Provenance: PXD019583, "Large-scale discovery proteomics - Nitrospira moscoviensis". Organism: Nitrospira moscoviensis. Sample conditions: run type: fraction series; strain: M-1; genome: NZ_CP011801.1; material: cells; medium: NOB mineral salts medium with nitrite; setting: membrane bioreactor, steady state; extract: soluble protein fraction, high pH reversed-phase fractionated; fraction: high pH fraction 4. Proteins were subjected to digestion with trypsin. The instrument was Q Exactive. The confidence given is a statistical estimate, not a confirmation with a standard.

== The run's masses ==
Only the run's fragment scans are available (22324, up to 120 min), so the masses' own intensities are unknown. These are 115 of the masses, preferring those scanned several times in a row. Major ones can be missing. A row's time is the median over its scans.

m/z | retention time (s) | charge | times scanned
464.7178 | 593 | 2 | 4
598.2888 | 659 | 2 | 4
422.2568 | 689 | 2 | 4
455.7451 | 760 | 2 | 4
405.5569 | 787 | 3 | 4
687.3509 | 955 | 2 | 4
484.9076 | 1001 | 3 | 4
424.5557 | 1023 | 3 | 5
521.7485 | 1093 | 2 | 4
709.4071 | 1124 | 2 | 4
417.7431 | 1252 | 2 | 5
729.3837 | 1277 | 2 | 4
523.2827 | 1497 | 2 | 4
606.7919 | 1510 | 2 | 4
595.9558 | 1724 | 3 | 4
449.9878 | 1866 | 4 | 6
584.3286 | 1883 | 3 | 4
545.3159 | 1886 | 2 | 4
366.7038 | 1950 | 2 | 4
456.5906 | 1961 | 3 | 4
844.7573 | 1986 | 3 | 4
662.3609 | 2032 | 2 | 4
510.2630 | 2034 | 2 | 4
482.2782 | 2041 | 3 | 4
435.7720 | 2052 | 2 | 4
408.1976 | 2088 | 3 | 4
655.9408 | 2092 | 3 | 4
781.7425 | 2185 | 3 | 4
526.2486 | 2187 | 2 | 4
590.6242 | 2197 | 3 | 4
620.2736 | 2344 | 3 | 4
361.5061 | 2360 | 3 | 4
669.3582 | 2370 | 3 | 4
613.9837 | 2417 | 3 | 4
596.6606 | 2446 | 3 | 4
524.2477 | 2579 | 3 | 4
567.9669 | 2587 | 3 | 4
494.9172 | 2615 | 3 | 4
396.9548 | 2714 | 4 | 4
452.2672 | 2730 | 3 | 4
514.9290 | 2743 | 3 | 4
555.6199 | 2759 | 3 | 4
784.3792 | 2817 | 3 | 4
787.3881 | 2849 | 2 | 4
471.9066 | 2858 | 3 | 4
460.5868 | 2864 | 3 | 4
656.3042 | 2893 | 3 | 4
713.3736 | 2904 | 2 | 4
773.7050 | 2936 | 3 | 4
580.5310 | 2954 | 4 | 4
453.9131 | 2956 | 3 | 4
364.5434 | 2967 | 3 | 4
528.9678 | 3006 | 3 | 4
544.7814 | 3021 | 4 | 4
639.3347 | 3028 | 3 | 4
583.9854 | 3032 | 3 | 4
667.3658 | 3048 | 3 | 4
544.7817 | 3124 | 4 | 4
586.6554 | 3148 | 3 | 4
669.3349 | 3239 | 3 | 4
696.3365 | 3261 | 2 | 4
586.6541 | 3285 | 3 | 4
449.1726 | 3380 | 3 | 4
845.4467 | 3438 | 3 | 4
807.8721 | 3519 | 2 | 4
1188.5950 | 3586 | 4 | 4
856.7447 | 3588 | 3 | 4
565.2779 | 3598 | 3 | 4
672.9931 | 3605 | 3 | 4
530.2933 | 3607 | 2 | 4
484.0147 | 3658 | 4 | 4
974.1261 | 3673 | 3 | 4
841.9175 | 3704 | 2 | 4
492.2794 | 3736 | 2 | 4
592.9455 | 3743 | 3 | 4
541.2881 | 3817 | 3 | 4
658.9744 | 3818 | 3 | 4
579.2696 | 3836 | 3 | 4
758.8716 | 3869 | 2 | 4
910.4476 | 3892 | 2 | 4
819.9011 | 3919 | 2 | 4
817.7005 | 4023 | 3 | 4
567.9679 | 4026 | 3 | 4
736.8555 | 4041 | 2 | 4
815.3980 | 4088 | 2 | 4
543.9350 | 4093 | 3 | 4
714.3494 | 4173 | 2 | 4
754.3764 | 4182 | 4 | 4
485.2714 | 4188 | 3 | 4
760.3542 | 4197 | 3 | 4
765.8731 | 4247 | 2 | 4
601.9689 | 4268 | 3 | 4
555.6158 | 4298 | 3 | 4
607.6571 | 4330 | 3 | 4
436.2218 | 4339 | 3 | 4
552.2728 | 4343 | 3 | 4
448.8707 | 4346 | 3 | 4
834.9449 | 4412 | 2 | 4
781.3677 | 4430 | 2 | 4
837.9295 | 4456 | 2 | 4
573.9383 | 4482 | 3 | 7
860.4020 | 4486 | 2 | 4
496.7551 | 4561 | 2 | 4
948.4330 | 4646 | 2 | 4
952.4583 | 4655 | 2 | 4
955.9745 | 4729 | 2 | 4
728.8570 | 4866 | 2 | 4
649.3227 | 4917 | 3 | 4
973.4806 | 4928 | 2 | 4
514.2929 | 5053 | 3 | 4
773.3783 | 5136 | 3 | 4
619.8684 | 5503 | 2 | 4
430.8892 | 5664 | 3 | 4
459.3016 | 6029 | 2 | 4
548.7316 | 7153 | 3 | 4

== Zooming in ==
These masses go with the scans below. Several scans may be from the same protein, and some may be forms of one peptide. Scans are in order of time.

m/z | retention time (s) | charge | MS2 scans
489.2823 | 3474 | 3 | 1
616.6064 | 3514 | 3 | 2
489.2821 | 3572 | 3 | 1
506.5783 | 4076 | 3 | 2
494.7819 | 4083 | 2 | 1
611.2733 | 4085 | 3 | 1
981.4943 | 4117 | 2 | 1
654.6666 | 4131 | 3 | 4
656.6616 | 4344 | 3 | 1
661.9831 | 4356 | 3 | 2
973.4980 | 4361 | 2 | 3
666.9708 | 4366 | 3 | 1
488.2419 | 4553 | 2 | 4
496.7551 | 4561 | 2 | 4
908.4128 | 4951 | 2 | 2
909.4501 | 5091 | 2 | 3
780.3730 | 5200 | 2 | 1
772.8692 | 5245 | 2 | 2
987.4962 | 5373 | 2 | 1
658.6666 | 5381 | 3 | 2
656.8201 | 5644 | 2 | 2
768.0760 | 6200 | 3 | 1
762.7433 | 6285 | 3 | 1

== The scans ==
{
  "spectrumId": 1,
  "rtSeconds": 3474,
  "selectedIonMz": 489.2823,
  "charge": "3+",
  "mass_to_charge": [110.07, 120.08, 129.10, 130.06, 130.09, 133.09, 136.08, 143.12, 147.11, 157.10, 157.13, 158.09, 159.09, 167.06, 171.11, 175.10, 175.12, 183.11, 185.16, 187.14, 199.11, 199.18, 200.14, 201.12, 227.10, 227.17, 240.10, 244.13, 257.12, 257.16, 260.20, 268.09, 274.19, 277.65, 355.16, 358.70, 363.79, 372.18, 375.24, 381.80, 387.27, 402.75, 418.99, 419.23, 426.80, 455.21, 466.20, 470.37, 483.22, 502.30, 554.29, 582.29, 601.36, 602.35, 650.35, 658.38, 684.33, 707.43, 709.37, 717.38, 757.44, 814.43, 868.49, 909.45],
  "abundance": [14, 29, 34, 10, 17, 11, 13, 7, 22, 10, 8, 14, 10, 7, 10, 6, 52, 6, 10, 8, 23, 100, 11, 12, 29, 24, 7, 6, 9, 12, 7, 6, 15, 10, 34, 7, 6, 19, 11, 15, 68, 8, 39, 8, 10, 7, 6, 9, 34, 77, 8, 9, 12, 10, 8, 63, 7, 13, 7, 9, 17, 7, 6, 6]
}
Peptide call: LIPEQQVGVN[Deamidated]IVR
How sure: 0.99
Protein: Chaperonin GroEL (groEL, A0A0K2G9S5)
Ion assignments: internal VG-CO 129.10; internal VG 157.10; y1-NH3 158.09; y1 175.12; internal PE-CO 199.11; a2 199.18; internal PE 227.10; b2 227.17; internal QQ 257.12; y2-NH3 257.16; y2 274.19; internal PEQ 355.16; y3 387.27; internal PEQQ 483.22; y4 502.30; y5 601.36; y6 658.38; y7 757.44; y8-NH3 868.49

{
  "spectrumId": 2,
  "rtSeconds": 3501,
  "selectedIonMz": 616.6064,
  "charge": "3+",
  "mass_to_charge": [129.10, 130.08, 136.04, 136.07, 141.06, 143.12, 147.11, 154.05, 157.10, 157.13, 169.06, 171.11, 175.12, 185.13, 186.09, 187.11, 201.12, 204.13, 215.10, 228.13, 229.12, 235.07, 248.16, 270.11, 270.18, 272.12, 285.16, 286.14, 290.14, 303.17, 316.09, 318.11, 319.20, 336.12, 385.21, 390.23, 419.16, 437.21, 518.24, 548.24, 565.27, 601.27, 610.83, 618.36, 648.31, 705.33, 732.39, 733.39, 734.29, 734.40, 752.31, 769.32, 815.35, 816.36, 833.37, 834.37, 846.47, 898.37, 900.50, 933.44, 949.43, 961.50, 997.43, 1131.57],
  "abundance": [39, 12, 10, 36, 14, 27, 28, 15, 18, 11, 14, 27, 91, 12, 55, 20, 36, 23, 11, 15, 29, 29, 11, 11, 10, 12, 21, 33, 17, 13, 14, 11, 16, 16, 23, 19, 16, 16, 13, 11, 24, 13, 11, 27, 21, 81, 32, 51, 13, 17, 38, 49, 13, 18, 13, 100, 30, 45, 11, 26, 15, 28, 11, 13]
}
Peptide call: SM[Oxidation]TTSLDVVEGM[Oxidation]QFDR
How sure: 0.99
Protein: Chaperonin GroEL (groEL, A0A0K2G9S5)
Ion assignments: y1 175.12; b2 235.07; b3-CH4SO 272.12; internal VEG 286.14; y2 290.14; b3-H2O 318.11; b3 336.12; internal VVEG 385.21; b4-H2O 419.16; y3 437.21; y4-NH3 548.24; y4 565.27; y5-CH4SO 648.31; y6-CH4SO 705.33; b7-H2O 734.29; b7 752.31; y6 769.32; b8-H2O 833.37; y7-CH4SO 834.37; y7 898.37; y8-CH4SO 933.44; y8 997.43

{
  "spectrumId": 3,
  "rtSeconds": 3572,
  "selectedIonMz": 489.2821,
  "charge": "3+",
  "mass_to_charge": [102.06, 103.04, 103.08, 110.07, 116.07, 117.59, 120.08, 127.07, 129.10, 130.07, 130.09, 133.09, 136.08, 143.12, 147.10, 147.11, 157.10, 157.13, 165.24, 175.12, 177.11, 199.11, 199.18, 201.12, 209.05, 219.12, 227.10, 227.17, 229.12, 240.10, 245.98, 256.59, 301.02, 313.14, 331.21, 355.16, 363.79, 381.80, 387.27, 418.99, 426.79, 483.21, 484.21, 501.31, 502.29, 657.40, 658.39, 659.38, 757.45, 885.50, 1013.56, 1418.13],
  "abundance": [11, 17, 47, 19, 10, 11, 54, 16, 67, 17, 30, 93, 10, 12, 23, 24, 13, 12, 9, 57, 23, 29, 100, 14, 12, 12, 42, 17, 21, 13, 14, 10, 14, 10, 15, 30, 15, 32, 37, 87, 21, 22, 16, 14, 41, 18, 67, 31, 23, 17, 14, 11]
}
Same precursor as scan 1, but 2 min later. Recurring here: scan 1's b2, y1, y3, y4, y6 and y7.
Peptide call: LIPEQQVGVN[Deamidated]IVR
How sure: 0.99
Protein: Chaperonin GroEL (groEL, A0A0K2G9S5)
Ion assignments: immonium E 102.06; y1 175.12; a2 199.18; b2 227.17; internal PEQ 355.16; y3 387.27; internal PEQQ 483.21; y4 502.29; y6 658.39; y7 757.45; y8 885.50; y9 1013.56

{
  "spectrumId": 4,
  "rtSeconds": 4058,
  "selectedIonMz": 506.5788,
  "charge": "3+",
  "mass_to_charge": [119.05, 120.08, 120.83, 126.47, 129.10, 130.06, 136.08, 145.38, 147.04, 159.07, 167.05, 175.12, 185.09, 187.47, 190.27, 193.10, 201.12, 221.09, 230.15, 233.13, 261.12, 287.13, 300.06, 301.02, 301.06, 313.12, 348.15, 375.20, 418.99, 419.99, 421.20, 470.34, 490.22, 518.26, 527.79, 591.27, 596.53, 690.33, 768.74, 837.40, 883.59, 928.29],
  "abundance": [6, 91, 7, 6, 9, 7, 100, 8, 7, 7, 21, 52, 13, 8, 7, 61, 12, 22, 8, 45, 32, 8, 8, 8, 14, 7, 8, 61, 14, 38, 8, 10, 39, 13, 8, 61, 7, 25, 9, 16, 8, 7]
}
Peptide call: GYISPYFVTN[Deamidated]AER
How sure: 0.99
Protein: Chaperonin GroEL (groEL, A0A0K2G9S5)
Ion assignments: immonium F 120.08; immonium Y 136.08; y1 175.12; internal SP 185.09; a2 193.10; internal IS 201.12; b2 221.09; internal PY-CO 233.13; internal PY 261.12; y2-NH3 287.13; internal SPY 348.15; y3 375.20; b4 421.20; y4 490.22; b5 518.26; y5 591.27; y6 690.33; y7 837.40

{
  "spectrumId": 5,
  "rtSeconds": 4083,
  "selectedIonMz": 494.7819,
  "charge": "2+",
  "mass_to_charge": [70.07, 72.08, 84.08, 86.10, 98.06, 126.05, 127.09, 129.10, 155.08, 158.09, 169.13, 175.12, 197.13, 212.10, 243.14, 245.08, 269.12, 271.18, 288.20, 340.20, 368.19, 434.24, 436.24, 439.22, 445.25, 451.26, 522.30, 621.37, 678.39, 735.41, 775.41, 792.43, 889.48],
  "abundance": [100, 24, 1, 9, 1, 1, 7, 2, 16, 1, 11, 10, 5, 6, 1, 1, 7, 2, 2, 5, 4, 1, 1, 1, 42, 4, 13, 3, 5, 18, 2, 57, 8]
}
Peptide call: VPGGGVAYLR
How sure: 0.99
Protein: Chaperonin GroEL (groEL, A0A0K2G9S5)
Ion assignments: immonium P 70.07; immonium V 72.08; immonium L/I 86.10; internal PG-CO 127.09; internal PG 155.08; y1-NH3 158.09; a2 169.13; y1 175.12; b2 197.13; internal PGG 212.10; internal PGGG 269.12; y2-NH3 271.18; y2 288.20; a5 340.20; b5 368.19; y3-NH3 434.24; y9++ 445.25; y3 451.26; y4 522.30; y5 621.37; y6 678.39; y7 735.41; y8-NH3 775.41; y8 792.43; y9 889.48

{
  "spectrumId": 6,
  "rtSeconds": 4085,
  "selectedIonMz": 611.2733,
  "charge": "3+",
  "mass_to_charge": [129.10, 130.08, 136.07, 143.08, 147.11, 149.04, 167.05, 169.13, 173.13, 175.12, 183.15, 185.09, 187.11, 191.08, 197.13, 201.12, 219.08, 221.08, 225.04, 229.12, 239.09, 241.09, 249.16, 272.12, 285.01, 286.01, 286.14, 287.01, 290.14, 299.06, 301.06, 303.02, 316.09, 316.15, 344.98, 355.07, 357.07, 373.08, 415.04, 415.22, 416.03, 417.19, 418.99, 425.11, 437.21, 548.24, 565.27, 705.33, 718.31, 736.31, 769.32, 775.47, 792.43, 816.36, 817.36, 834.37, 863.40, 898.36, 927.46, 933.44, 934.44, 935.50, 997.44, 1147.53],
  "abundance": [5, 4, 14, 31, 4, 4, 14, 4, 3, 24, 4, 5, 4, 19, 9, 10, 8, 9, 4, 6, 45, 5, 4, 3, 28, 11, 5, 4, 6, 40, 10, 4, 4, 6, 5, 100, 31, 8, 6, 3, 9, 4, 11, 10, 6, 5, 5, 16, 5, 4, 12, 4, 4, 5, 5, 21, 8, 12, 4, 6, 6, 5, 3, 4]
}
Against scan 2, this peptide measures about 16.00 Da lighter. The peaks in common include that scan's y1, y2, y3, y4, y6, y7 and y8. Moved by the same mass: that scan's b2 to 219.08, b7 to 736.31.
Peptide call: SMTTSLDVVEGM[Oxidation]QFDR
How sure: 0.99
Protein: Chaperonin GroEL (groEL, A0A0K2G9S5)
Ion assignments: y1 175.12; a2 191.08; b2 219.08; y2 290.14; y3 437.21; y4-NH3 548.24; y4 565.27; y6-CH4SO 705.33; b7-H2O 718.31; b7 736.31; y6 769.32; b8-H2O 817.36; y7-CH4SO 834.37; y7 898.36; y8-CH4SO 933.44; b9 934.44; y8 997.44; y10-CH4SO 1147.53

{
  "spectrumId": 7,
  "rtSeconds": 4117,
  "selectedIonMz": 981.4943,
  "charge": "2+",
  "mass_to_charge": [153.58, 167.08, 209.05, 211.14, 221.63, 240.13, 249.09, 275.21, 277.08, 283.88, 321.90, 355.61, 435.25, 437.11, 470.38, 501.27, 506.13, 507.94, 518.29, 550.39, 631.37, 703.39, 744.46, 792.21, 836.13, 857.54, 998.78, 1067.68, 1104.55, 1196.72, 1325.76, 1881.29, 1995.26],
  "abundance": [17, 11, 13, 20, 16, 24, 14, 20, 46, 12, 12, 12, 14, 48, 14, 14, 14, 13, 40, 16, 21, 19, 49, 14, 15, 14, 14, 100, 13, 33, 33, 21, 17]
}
Peptide call: M[Oxidation]EC[Carbamidomethyl]SLEEPLILINEKK
How sure: 0.99
Protein: Chaperonin GroEL (groEL, A0A0K2G9S5)
Ion assignments: internal PL 211.14; a2 249.09; y2 275.21; b2 277.08; b3 437.11; y4 518.29; internal PLILI 550.39; y5 631.37; y6 744.46; y7 857.54; y9 1067.68; y10 1196.72; y11 1325.76

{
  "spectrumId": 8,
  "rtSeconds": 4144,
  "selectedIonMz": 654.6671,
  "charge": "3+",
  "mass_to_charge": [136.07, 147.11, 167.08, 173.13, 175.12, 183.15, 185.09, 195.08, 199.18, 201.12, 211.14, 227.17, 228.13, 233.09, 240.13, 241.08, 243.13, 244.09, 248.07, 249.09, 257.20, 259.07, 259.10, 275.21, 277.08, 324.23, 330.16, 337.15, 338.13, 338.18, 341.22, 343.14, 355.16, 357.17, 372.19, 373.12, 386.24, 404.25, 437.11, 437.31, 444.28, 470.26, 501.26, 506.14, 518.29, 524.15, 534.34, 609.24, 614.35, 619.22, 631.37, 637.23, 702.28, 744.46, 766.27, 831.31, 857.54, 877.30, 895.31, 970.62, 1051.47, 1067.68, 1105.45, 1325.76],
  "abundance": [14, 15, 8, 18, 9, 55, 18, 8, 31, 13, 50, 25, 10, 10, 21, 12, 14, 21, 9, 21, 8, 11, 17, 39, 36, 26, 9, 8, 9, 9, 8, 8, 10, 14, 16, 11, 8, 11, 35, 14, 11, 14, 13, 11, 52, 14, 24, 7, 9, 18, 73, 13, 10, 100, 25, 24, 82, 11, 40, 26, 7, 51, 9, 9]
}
Same neutral mass as scan 7, at another charge and at about the same time. Shared peaks include that scan's b3, y2, y4, y5, y6, y7, y9 and y11.
Peptide call: M[Oxidation]EC[Carbamidomethyl]SLEEPLILINEKK
How sure: 0.99
Protein: Chaperonin GroEL (groEL, A0A0K2G9S5)
Ion assignments: y1 147.11; internal SL-CO 173.13; internal PL-CO 183.15; internal LI-CO 199.18; internal SL 201.12; internal PL 211.14; internal LI 227.17; internal IN 228.13; internal LE 243.13; internal NE 244.09; internal C[Carbamidomethyl]S 248.07; a2 249.09; y2-H2O 257.20; b2-H2O 259.07; y2 275.21; b2 277.08; internal PLI 324.23; internal SLE 330.16; internal LIN 341.22; internal INE 357.17; internal NEK 372.19; b3-CH4SO 373.12; y3-H2O 386.24; y3 404.25; b3 437.11; internal PLIL 437.31; internal LINE 470.26; y4-NH3 501.26; b4-H2O 506.14; y4 518.29; b4 524.15; y9++ 534.34; a5 609.24; y5-NH3 614.35; b5-H2O 619.22; y5 631.37; b5 637.23; y6 744.46; b6 766.27; b7-CH4SO 831.31; y7 857.54; b7-H2O 877.30; b7 895.31; y8 970.62; y9 1067.68; b9 1105.45; y11 1325.76

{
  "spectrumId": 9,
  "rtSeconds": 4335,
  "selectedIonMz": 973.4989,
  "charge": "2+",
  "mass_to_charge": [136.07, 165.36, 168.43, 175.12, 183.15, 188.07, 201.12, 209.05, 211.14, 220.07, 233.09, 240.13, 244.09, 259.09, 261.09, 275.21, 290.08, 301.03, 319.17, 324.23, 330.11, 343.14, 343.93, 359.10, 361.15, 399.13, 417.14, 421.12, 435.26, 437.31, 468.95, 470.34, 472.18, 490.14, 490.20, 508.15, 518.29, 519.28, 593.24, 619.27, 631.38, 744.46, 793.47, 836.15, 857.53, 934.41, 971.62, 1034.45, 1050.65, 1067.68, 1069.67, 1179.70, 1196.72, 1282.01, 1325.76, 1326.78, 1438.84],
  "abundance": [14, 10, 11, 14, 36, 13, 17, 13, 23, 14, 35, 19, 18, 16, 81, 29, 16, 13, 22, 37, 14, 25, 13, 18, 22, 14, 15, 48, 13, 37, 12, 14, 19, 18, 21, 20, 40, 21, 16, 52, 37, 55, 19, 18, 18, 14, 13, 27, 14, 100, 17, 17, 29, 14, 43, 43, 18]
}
Against scan 7, this peptide measures about 15.99 Da lighter. The peaks in common include scan 7's y2, y4, y5, y6, y7, y9, y10 and y11. Shifted by that mass: scan 7's b2 to 261.09, b3 to 421.12.
Peptide call: MEC[Carbamidomethyl]SLEEPLILINEKK
How sure: 0.99
Protein: Chaperonin GroEL (groEL, A0A0K2G9S5)
Ion assignments: internal PL-CO 183.15; internal SL 201.12; internal PL 211.14; a2 233.09; internal NE 244.09; internal EE 259.09; b2 261.09; y2 275.21; internal EC[Carbamidomethyl] 290.08; internal PLI 324.23; internal C[Carbamidomethyl]SL-H2O 343.14; internal C[Carbamidomethyl]SL 361.15; b3 421.12; internal PLIL 437.31; b4-H2O 490.14; internal EC[Carbamidomethyl]SL 490.20; b4 508.15; y4 518.29; y5 631.38; y6 744.46; y7 857.53; y9-NH3 1050.65; y9 1067.68; y10-NH3 1179.70; y10 1196.72; y11 1325.76; y12 1438.84

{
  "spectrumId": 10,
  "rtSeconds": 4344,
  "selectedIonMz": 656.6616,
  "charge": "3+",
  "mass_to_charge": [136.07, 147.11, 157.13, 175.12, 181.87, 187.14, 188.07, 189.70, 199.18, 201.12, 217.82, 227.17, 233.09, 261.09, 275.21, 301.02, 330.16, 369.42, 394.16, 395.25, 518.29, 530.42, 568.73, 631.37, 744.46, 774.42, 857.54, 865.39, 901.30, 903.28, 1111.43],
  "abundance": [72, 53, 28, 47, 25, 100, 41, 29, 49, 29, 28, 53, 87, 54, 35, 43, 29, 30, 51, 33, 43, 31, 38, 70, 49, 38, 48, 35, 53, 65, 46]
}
Relative to scan 9, the neutral mass is about 21.98 Da heavier. The peaks in common include that scan's b2, y2, y4, y5, y6 and y7.
Peptide call: MEC[Carbamidomethyl]SLEEPLILINEKK plus a sodium ion in place of a proton (+21.982 Da), site not determined
How sure: 0.90
Protein: Chaperonin GroEL (groEL, A0A0K2G9S5)
Ion assignments: y1 147.11; internal LI-CO 199.18; internal SL 201.12; internal LI 227.17; a2 233.09; b2 261.09; y2 275.21; internal LE[Cation:Na]E 394.16; y4 518.29; y5 631.37; y6 744.46; y13++ 774.42; y7 857.54; b7 901.30; b9 1111.43

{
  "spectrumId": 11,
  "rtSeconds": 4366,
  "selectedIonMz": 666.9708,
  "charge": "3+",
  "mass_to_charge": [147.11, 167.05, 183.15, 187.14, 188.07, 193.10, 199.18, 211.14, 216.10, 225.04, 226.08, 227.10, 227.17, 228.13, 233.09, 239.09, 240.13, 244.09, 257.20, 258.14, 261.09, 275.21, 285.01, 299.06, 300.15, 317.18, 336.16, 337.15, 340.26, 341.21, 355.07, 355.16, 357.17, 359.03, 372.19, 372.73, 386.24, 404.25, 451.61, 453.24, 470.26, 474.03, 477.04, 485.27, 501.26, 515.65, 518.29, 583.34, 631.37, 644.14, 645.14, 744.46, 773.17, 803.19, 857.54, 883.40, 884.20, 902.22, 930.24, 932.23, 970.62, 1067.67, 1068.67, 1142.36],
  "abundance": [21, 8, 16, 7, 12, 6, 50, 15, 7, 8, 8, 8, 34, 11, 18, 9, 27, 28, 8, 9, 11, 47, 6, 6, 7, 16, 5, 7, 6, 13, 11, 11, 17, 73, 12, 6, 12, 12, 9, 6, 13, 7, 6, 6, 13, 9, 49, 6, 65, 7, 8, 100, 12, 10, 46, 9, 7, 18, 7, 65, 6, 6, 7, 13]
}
Relative to scan 9, the neutral mass is about 52.91 Da heavier. Shared peaks include scan 9's b2, y2, y4, y5, y6, y7 and y9.
Peptide call: MEC[Carbamidomethyl]SLEEPLILINEKK with an iron(III) ion in place of three protons (+52.911 Da) (unlocalised)
How sure: 0.90
Protein: Chaperonin GroEL (groEL, A0A0K2G9S5)
Ion assignments: y1 147.11; internal PL-CO 183.15; internal LI-CO 199.18; internal PL 211.14; internal NE-CO 216.10; internal NE-H2O 226.08; internal EP 227.10; internal LI 227.17; internal IN 228.13; a2 233.09; internal EK-H2O 240.13; internal NE 244.09; y2-H2O 257.20; internal EK 258.14; b2 261.09; y2 275.21; internal LIL 340.26; internal LIN 341.21; internal INE 357.17; internal NEK 372.19; y6++ 372.73; y3-H2O 386.24; y3 404.25; internal LINE 470.26; internal INEK 485.27; y4-NH3 501.26; y4 518.29; y5 631.37; y6 744.46; b6 803.19; y7 857.54; b7 932.23; y8 970.62; y9 1067.67; y9 13C 1068.67; b9 1142.36

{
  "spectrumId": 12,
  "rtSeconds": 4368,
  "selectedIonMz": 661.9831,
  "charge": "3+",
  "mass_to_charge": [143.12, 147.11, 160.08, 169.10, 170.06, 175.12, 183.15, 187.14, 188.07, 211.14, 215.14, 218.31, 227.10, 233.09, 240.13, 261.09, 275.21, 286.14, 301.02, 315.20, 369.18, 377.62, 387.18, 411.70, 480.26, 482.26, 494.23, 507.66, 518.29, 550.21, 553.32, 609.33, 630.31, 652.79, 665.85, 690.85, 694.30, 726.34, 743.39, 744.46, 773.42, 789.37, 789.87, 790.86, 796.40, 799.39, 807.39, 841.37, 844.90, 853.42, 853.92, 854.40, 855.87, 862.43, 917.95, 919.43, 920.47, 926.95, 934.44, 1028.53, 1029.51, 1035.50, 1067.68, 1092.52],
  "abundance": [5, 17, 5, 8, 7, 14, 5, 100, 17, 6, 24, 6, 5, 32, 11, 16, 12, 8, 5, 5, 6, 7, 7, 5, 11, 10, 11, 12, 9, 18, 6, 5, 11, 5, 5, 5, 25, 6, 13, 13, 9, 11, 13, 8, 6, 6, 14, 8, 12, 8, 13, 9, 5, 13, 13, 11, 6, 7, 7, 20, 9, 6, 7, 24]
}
Peptide call: MEC[Carbamidomethyl]SLEEPLILINEKK + a calcium ion in place of two protons (+37.947 Da) (site open)
How sure: 0.40
Lower-ranked matches: anything else (0.60)
Protein: Chaperonin GroEL (groEL, A0A0K2G9S5), if the peptide is right
Ion assignments: y1 147.11; a2 233.09; b2 261.09; y2 275.21; y4 518.29; y6 744.46; y13-H2O++ 773.42; y14-H2O++ 853.42; y14-NH3++ 853.92; y14++ 862.43; y15-H2O++ 917.95; b15++ 919.43; y15++ 926.95; y9 1067.68

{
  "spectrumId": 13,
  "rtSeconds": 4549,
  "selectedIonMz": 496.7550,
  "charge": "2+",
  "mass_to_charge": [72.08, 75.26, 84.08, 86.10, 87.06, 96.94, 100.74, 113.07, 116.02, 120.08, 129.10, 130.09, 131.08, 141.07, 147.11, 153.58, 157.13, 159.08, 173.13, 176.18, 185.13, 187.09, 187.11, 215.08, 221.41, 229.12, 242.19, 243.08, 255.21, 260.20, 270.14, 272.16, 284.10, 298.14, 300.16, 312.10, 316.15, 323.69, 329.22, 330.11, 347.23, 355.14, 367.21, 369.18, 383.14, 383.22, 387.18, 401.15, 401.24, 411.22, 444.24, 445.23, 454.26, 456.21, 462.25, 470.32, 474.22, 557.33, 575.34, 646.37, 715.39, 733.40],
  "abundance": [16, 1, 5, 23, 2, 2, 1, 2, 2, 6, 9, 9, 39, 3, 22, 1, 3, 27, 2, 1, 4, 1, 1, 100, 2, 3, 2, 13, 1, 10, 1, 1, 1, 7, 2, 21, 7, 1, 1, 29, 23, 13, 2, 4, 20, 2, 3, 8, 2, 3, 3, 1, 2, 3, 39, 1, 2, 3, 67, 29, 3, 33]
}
Peptide call: C[Carbamidomethyl]VSALDSLK
How sure: 0.99
Protein: Chaperonin GroEL (groEL, A0A0K2G9S5)
Ion assignments: immonium V 72.08; immonium K-NH3 84.08; immonium L/I 86.10; y1-H2O 129.10; y1-NH3 130.09; internal SA-CO 131.08; internal SA-H2O 141.07; y1 147.11; internal AL-CO 157.13; internal SA 159.08; internal AL 185.13; internal VS 187.11; internal LD 229.12; y2-H2O 242.19; y2 260.20; internal SAL 272.16; internal LDS-H2O 298.14; internal ALD 300.16; internal LDS 316.15; y6++ 323.69; y3-H2O 329.22; y3 347.23; y7++ 367.21; internal SALD 387.18; y4-H2O 444.24; y4-NH3 445.23; y4 462.25; y5-H2O 557.33; y5 575.34; y6 646.37; y7-H2O 715.39; y7 733.40

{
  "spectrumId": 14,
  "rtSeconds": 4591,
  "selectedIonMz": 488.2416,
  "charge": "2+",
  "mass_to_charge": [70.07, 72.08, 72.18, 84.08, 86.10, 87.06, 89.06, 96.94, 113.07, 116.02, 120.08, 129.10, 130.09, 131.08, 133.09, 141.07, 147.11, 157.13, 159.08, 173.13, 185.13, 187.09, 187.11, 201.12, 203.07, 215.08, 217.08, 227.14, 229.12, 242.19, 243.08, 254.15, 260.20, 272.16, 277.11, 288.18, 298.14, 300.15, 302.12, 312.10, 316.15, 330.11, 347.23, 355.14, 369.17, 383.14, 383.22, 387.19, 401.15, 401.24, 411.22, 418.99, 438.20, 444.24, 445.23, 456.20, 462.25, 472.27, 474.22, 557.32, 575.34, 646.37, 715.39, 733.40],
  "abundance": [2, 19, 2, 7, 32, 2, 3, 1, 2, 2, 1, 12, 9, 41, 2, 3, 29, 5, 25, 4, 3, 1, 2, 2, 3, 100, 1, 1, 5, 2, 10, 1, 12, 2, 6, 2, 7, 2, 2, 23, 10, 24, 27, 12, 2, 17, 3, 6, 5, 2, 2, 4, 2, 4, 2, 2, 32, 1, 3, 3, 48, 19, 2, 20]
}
Compared with scan 13, this peptide measures about 17.03 Da lighter. The peaks in common include that scan's y1, y2, y3, y4, y5, y6 and y7.
Peptide call: C[Pyro-carbamidomethyl]VSALDSLK
How sure: 0.75
Lower-ranked matches: anything else (0.25)
Protein: Chaperonin GroEL (groEL, A0A0K2G9S5), if the peptide is right
Ion assignments: immonium V 72.08; immonium K-NH3 84.08; immonium L/I 86.10; a1 116.02; y1-H2O 129.10; y1-NH3 130.09; internal SA-CO 131.08; internal SA-H2O 141.07; y1 147.11; internal AL-CO 157.13; internal SA 159.08; internal SL-CO 173.13; internal AL 185.13; internal VS 187.11; internal SL 201.12; internal DS 203.07; a2 215.08; internal LD 229.12; y2-H2O 242.19; b2 243.08; internal SAL-H2O 254.15; y2 260.20; internal SAL 272.16; y5++ 288.18; internal LDS-H2O 298.14; internal ALD 300.15; a3 302.12; b3-H2O 312.10; internal LDS 316.15; b3 330.11; y3 347.23; b4-H2O 383.14; internal SALD 387.19; b4 401.15; y4-H2O 444.24; y4-NH3 445.23; y4 462.25; y5-H2O 557.32; y5 575.34; y6 646.37; y7-H2O 715.39; y7 733.40

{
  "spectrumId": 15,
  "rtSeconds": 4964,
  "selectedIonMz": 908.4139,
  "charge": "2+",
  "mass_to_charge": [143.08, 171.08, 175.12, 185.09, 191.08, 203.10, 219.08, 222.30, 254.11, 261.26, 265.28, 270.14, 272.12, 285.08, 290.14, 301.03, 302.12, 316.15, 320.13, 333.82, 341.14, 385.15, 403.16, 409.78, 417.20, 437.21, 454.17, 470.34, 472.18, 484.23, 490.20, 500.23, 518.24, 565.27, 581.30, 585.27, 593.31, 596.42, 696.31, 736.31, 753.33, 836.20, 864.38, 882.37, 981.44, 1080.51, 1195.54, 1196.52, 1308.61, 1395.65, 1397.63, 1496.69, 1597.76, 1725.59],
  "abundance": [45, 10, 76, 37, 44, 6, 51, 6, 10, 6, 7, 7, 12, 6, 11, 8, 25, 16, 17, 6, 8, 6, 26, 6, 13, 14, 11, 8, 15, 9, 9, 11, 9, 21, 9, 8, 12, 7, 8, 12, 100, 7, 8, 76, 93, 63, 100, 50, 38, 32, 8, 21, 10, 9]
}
Compared with scan 6, the neutral mass is about 15.98 Da lighter. Recurring here: scan 6's b2, b7, y1, y2, y3 and y4. Shifted by that mass: scan 6's y6 to 753.33, y7 to 882.37, y8 to 981.44.
Peptide call: SMTTSLDVVEGMQFDR
How sure: 0.99
Protein: Chaperonin GroEL (groEL, A0A0K2G9S5)
Ion assignments: y1 175.12; a2 191.08; b2 219.08; y2 290.14; b3-H2O 302.12; b3 320.13; b4-H2O 403.16; internal TSLD 417.20; y3 437.21; b5-H2O 490.20; y4 565.27; y5 696.31; b7 736.31; y6 753.33; y7-H2O 864.38; y7 882.37; y8 981.44; y9 1080.51; y10 1195.54; y11 1308.61; y12 1395.65; y13 1496.69; y14 1597.76

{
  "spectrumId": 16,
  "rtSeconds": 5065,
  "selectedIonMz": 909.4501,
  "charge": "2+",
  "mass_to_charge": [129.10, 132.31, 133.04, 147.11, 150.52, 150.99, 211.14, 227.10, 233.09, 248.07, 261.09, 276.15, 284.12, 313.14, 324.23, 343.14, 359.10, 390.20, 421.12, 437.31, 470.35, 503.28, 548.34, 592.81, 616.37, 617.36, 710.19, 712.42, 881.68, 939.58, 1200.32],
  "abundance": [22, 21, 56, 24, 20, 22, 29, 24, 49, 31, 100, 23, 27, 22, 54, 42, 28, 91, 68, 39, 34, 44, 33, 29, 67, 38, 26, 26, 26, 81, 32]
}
Against scan 9, the neutral mass is about 128.10 Da lighter. The peaks in common include that scan's b2 and b3. Shifted by that mass: that scan's y2 to 147.11 (y1 here), y4 to 390.20 (y3 here), y5 to 503.28 (y4 here), y6 to 616.37 (y5 here), y9 to 939.58 (y8 here).
Peptide call: MEC[Carbamidomethyl]SLEEPLILINEK
How sure: 0.99
Protein: Chaperonin GroEL (groEL, A0A0K2G9S5)
Ion assignments: y1-H2O 129.10; immonium C(cam) 133.04; y1 147.11; internal PL 211.14; internal EP 227.10; a2 233.09; internal C[Carbamidomethyl]S 248.07; b2 261.09; y2 276.15; internal PLI 324.23; y3 390.20; b3 421.12; internal PLIL 437.31; y4 503.28; y5 616.37; y6-NH3 712.42; y8 939.58

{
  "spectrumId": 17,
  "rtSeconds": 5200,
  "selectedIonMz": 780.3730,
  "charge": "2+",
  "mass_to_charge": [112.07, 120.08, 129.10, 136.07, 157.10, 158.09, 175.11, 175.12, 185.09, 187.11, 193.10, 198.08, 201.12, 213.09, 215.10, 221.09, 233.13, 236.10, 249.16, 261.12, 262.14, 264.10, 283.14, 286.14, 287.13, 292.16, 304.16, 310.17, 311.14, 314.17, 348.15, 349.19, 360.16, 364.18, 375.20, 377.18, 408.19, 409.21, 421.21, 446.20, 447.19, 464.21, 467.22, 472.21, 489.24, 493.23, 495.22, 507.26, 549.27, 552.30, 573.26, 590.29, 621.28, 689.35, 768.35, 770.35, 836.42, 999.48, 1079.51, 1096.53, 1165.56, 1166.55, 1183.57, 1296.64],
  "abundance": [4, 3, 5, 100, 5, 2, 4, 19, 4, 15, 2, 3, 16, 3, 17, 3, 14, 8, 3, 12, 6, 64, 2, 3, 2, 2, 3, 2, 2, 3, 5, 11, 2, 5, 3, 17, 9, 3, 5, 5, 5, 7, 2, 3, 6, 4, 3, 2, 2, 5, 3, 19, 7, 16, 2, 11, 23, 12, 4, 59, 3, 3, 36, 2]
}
Peptide call: [Carbamyl]-GYISPYFVTNAER
How sure: 0.85
Lower-ranked matches: anything else (0.15)
Protein: Chaperonin GroEL (groEL, A0A0K2G9S5)
Ion assignments: immonium F 120.08; immonium Y 136.07; internal SP-CO 157.10; y1-NH3 158.09; y1 175.12; internal SP 185.09; internal IS 201.12; internal PY-CO 233.13; a2 236.10; internal PY 261.12; b2 264.10; internal YF-CO 283.14; y2-NH3 287.13; y2 304.16; internal YF 311.14; internal SPY 348.15; a3 349.19; internal YIS 364.18; y3 375.20; b3 377.18; internal PYF 408.19; b4-H2O 446.20; b4 464.21; y4-NH3 472.21; y4 489.24; internal SPYF 495.22; internal PYFV 507.26; y5-NH3 573.26; y5 590.29; y6 689.35; y7 836.42; y8 999.48; y9-NH3 1079.51; y9 1096.53; y10-H2O 1165.56; y10-NH3 1166.55; y10 1183.57; y11 1296.64

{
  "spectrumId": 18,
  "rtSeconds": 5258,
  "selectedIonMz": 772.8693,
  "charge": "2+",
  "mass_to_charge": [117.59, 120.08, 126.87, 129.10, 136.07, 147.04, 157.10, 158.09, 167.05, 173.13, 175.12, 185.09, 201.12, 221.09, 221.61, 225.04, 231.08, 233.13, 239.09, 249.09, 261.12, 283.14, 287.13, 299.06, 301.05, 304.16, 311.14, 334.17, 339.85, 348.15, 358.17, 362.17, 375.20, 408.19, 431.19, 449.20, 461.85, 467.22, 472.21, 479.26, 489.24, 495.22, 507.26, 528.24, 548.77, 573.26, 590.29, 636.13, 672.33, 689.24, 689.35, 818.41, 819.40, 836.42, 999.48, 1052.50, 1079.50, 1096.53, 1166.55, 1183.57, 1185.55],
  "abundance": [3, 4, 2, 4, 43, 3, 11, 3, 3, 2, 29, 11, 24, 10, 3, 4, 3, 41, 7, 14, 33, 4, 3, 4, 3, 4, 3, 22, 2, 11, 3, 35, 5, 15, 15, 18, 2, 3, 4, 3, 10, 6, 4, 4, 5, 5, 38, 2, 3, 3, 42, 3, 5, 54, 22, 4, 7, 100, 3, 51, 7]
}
Against scan 17, the neutral mass is about 15.01 Da lighter. Recurring here: scan 17's y3, y4, y5, y6, y7, y8, y9 and y10. Shifted by that mass: scan 17's b2 to 249.09, b3 to 362.17, b4 to 449.20.
Peptide call: [Formyl]-GYISPYFVTNAER
How sure: 0.90
Protein: Chaperonin GroEL (groEL, A0A0K2G9S5)
Ion assignments: immonium F 120.08; immonium Y 136.07; internal SP-CO 157.10; y1-NH3 158.09; internal IS-CO 173.13; y1 175.12; internal SP 185.09; internal IS 201.12; a2 221.09; b2-H2O 231.08; internal PY-CO 233.13; b2 249.09; internal PY 261.12; internal YF-CO 283.14; y2-NH3 287.13; y2 304.16; internal YF 311.14; a3 334.17; internal SPY 348.15; y3-NH3 358.17; b3 362.17; y3 375.20; internal PYF 408.19; b4-H2O 431.19; b4 449.20; y4-NH3 472.21; y4 489.24; internal SPYF 495.22; internal PYFV 507.26; b5-H2O 528.24; y9++ 548.77; y5-NH3 573.26; y5 590.29; y6 689.35; y7-H2O 818.41; y7-NH3 819.40; y7 836.42; y8 999.48; y9 1096.53; y10-NH3 1166.55; y10 1183.57

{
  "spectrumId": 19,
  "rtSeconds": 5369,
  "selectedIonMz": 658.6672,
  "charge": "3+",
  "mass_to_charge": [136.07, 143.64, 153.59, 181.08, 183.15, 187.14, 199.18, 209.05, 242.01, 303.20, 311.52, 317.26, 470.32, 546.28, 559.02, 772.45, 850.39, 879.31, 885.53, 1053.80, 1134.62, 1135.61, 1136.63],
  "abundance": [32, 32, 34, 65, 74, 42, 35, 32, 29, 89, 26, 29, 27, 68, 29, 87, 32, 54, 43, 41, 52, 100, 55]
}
Peptide call: MEC[Carbamidomethyl]SLEEPLILINEK[Formyl]K
How sure: 0.35
Lower-ranked matches: anything else (0.65)
Protein: Chaperonin GroEL (groEL, A0A0K2G9S5), if the peptide is right
Ion assignments: y2 303.20; y4 546.28; y6 772.45; b7 879.31; y7 885.53

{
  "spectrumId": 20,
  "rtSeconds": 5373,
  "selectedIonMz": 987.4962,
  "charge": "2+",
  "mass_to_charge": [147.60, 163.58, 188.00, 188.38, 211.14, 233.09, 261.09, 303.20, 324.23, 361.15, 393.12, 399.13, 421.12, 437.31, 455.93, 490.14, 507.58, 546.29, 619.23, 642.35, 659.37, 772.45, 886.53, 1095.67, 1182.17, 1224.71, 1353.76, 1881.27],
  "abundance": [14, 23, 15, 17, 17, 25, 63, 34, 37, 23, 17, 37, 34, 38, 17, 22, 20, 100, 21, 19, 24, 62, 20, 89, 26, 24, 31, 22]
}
Compared with scan 9, the neutral mass is about 27.99 Da heavier. Shared peaks include that scan's b2 and b3. Moved by the same mass: that scan's y2 to 303.20, y4 to 546.29, y5 to 659.37, y6 to 772.45, y9 to 1095.67.
Peptide call: MEC[Carbamidomethyl]SLEEPLILINEK[Formyl]K
How sure: 0.85
Lower-ranked matches: anything else (0.15)
Protein: Chaperonin GroEL (groEL, A0A0K2G9S5)
Ion assignments: internal PL 211.14; a2 233.09; b2 261.09; y2 303.20; internal PLI 324.23; internal C[Carbamidomethyl]SL 361.15; a3 393.12; b3 421.12; internal PLIL 437.31; b4-H2O 490.14; y4 546.29; y5-NH3 642.35; y5 659.37; y6 772.45; y9 1095.67; y10 1224.71; y11 1353.76

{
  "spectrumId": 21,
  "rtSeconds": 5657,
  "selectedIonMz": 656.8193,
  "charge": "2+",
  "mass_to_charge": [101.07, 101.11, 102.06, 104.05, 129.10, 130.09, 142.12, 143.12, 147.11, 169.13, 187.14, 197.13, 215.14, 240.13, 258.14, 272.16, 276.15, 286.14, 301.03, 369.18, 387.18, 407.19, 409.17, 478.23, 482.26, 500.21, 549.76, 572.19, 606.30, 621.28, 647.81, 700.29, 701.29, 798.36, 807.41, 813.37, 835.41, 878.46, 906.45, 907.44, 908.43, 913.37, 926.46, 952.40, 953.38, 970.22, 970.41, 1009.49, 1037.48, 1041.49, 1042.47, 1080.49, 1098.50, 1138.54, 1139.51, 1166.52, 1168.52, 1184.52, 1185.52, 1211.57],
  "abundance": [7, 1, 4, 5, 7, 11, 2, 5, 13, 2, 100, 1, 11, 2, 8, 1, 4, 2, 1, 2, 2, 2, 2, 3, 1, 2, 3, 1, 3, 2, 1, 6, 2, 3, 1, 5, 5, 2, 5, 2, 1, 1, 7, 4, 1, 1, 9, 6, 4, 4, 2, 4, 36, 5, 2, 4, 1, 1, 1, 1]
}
Peptide call: TIGDLIAEAMEK with a sodium ion in place of a proton (+21.982 Da); the site is not settled
How sure: 0.90
Protein: Chaperonin GroEL (groEL, A0A0K2G9S5)
Ion assignments: immonium K 101.11; immonium E 102.06; immonium M 104.05; y1-H2O 129.10; y1-NH3 130.09; y1 147.11; a2 187.14; b2-H2O 197.13; b2 215.14; y2-H2O 258.14; b3 272.16; y2 276.15; internal IGD 286.14; b4-H2O 369.18; b4 387.18; y3 407.19; y4 478.23; b5-H2O 482.26; y10++ 549.76; y11++ 606.30; parent-H2O++ 647.81; y6 700.29; y7 813.37; b8 835.41; a9 878.46; b9 906.45; y8 926.46; a10 1009.49; b10 1037.48; y9 1041.49; y10-H2O 1080.49; y10 1098.50; a11 1138.54; b11 1166.52; y11 1211.57

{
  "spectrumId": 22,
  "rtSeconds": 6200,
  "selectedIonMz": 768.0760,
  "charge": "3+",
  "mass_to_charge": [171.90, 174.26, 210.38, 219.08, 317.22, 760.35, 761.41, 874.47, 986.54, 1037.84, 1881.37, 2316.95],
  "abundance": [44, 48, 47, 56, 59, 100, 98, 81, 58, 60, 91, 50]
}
Peptide call: AM[Oxidation]LEDIAILTGGQVISEDLGIK
How sure: 0.60
Lower-ranked matches: anything else (0.40)
Protein: Chaperonin GroEL (groEL, A0A0K2G9S5), if the peptide is right
Ion assignments: b2 219.08; y3 317.22; b7 760.35; y7 761.41

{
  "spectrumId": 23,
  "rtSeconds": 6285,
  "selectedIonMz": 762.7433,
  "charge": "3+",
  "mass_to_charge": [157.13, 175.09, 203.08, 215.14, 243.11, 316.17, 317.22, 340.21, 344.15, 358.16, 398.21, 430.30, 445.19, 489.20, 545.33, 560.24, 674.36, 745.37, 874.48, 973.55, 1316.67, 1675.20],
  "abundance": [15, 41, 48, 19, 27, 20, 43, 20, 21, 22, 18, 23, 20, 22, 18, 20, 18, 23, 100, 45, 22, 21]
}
Peptide call: AMLEDIAILTGGQVISEDLGIK
How sure: 0.90
Protein: Chaperonin GroEL (groEL, A0A0K2G9S5)
Ion assignments: a2 175.09; b2 203.08; internal LT 215.14; internal GGQ 243.11; b3 316.17; y3 317.22; internal TGGQ 344.15; internal LED 358.16; y4 430.30; internal ISED 445.19; internal MLED 489.20; y5 545.33; y8 874.48; y9 973.55

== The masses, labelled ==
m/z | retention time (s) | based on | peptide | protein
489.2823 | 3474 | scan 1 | LIPEQQVGVN[Deamidated]IVR | groEL
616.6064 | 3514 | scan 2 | SM[Oxidation]TTSLDVVEGM[Oxidation]QFDR | groEL
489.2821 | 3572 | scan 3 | LIPEQQVGVN[Deamidated]IVR | groEL
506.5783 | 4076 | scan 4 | GYISPYFVTN[Deamidated]AER | groEL
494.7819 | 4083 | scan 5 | VPGGGVAYLR | groEL
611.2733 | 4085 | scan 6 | SMTTSLDVVEGM[Oxidation]QFDR | groEL
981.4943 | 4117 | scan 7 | M[Oxidation]EC[Carbamidomethyl]SLEEPLILINEKK | groEL
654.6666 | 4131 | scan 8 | M[Oxidation]EC[Carbamidomethyl]SLEEPLILINEKK | groEL
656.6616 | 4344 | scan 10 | MEC[Carbamidomethyl]SLEEPLILINEKK + a sodium ion in place of a proton (+21.982 Da) (site open) | groEL
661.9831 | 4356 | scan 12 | MEC[Carbamidomethyl]SLEEPLILINEKK and a calcium ion in place of two protons (+37.947 Da), position not fixed by the fragments (only a guess) | groEL, if the peptide is right
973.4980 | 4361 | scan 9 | MEC[Carbamidomethyl]SLEEPLILINEKK | groEL
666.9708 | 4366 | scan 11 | MEC[Carbamidomethyl]SLEEPLILINEKK with an iron(III) ion in place of three protons (+52.911 Da); the site is not settled | groEL
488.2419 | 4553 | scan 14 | C[Pyro-carbamidomethyl]VSALDSLK (uncertain) | groEL, if the peptide is right
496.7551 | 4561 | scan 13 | C[Carbamidomethyl]VSALDSLK | groEL
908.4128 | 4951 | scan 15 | SMTTSLDVVEGMQFDR | groEL
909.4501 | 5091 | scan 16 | MEC[Carbamidomethyl]SLEEPLILINEK | groEL
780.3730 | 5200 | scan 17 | [Carbamyl]-GYISPYFVTNAER | groEL
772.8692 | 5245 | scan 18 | [Formyl]-GYISPYFVTNAER | groEL
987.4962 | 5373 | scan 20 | MEC[Carbamidomethyl]SLEEPLILINEK[Formyl]K | groEL
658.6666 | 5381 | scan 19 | MEC[Carbamidomethyl]SLEEPLILINEK[Formyl]K (only a guess) | groEL, if the peptide is right
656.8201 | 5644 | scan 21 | TIGDLIAEAMEK plus a sodium ion in place of a proton (+21.982 Da), site not determined | groEL
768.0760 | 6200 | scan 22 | AM[Oxidation]LEDIAILTGGQVISEDLGIK (uncertain) | groEL, if the peptide is right
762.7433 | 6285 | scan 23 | AMLEDIAILTGGQVISEDLGIK | groEL

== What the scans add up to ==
- Scans 1, 2, 3, 4, 5, 6, 7, 8, 9, 10, 11, 13, 15, 16, 17, 18, 20, 21 and 23: 9 peptides of Chaperonin GroEL (groEL, A0A0K2G9S5). These scans cover residues 156-167, 181-225, 286-307 and 411-442 of its 545 residues. Scans 12, 14, 19 and 22 may belong here too.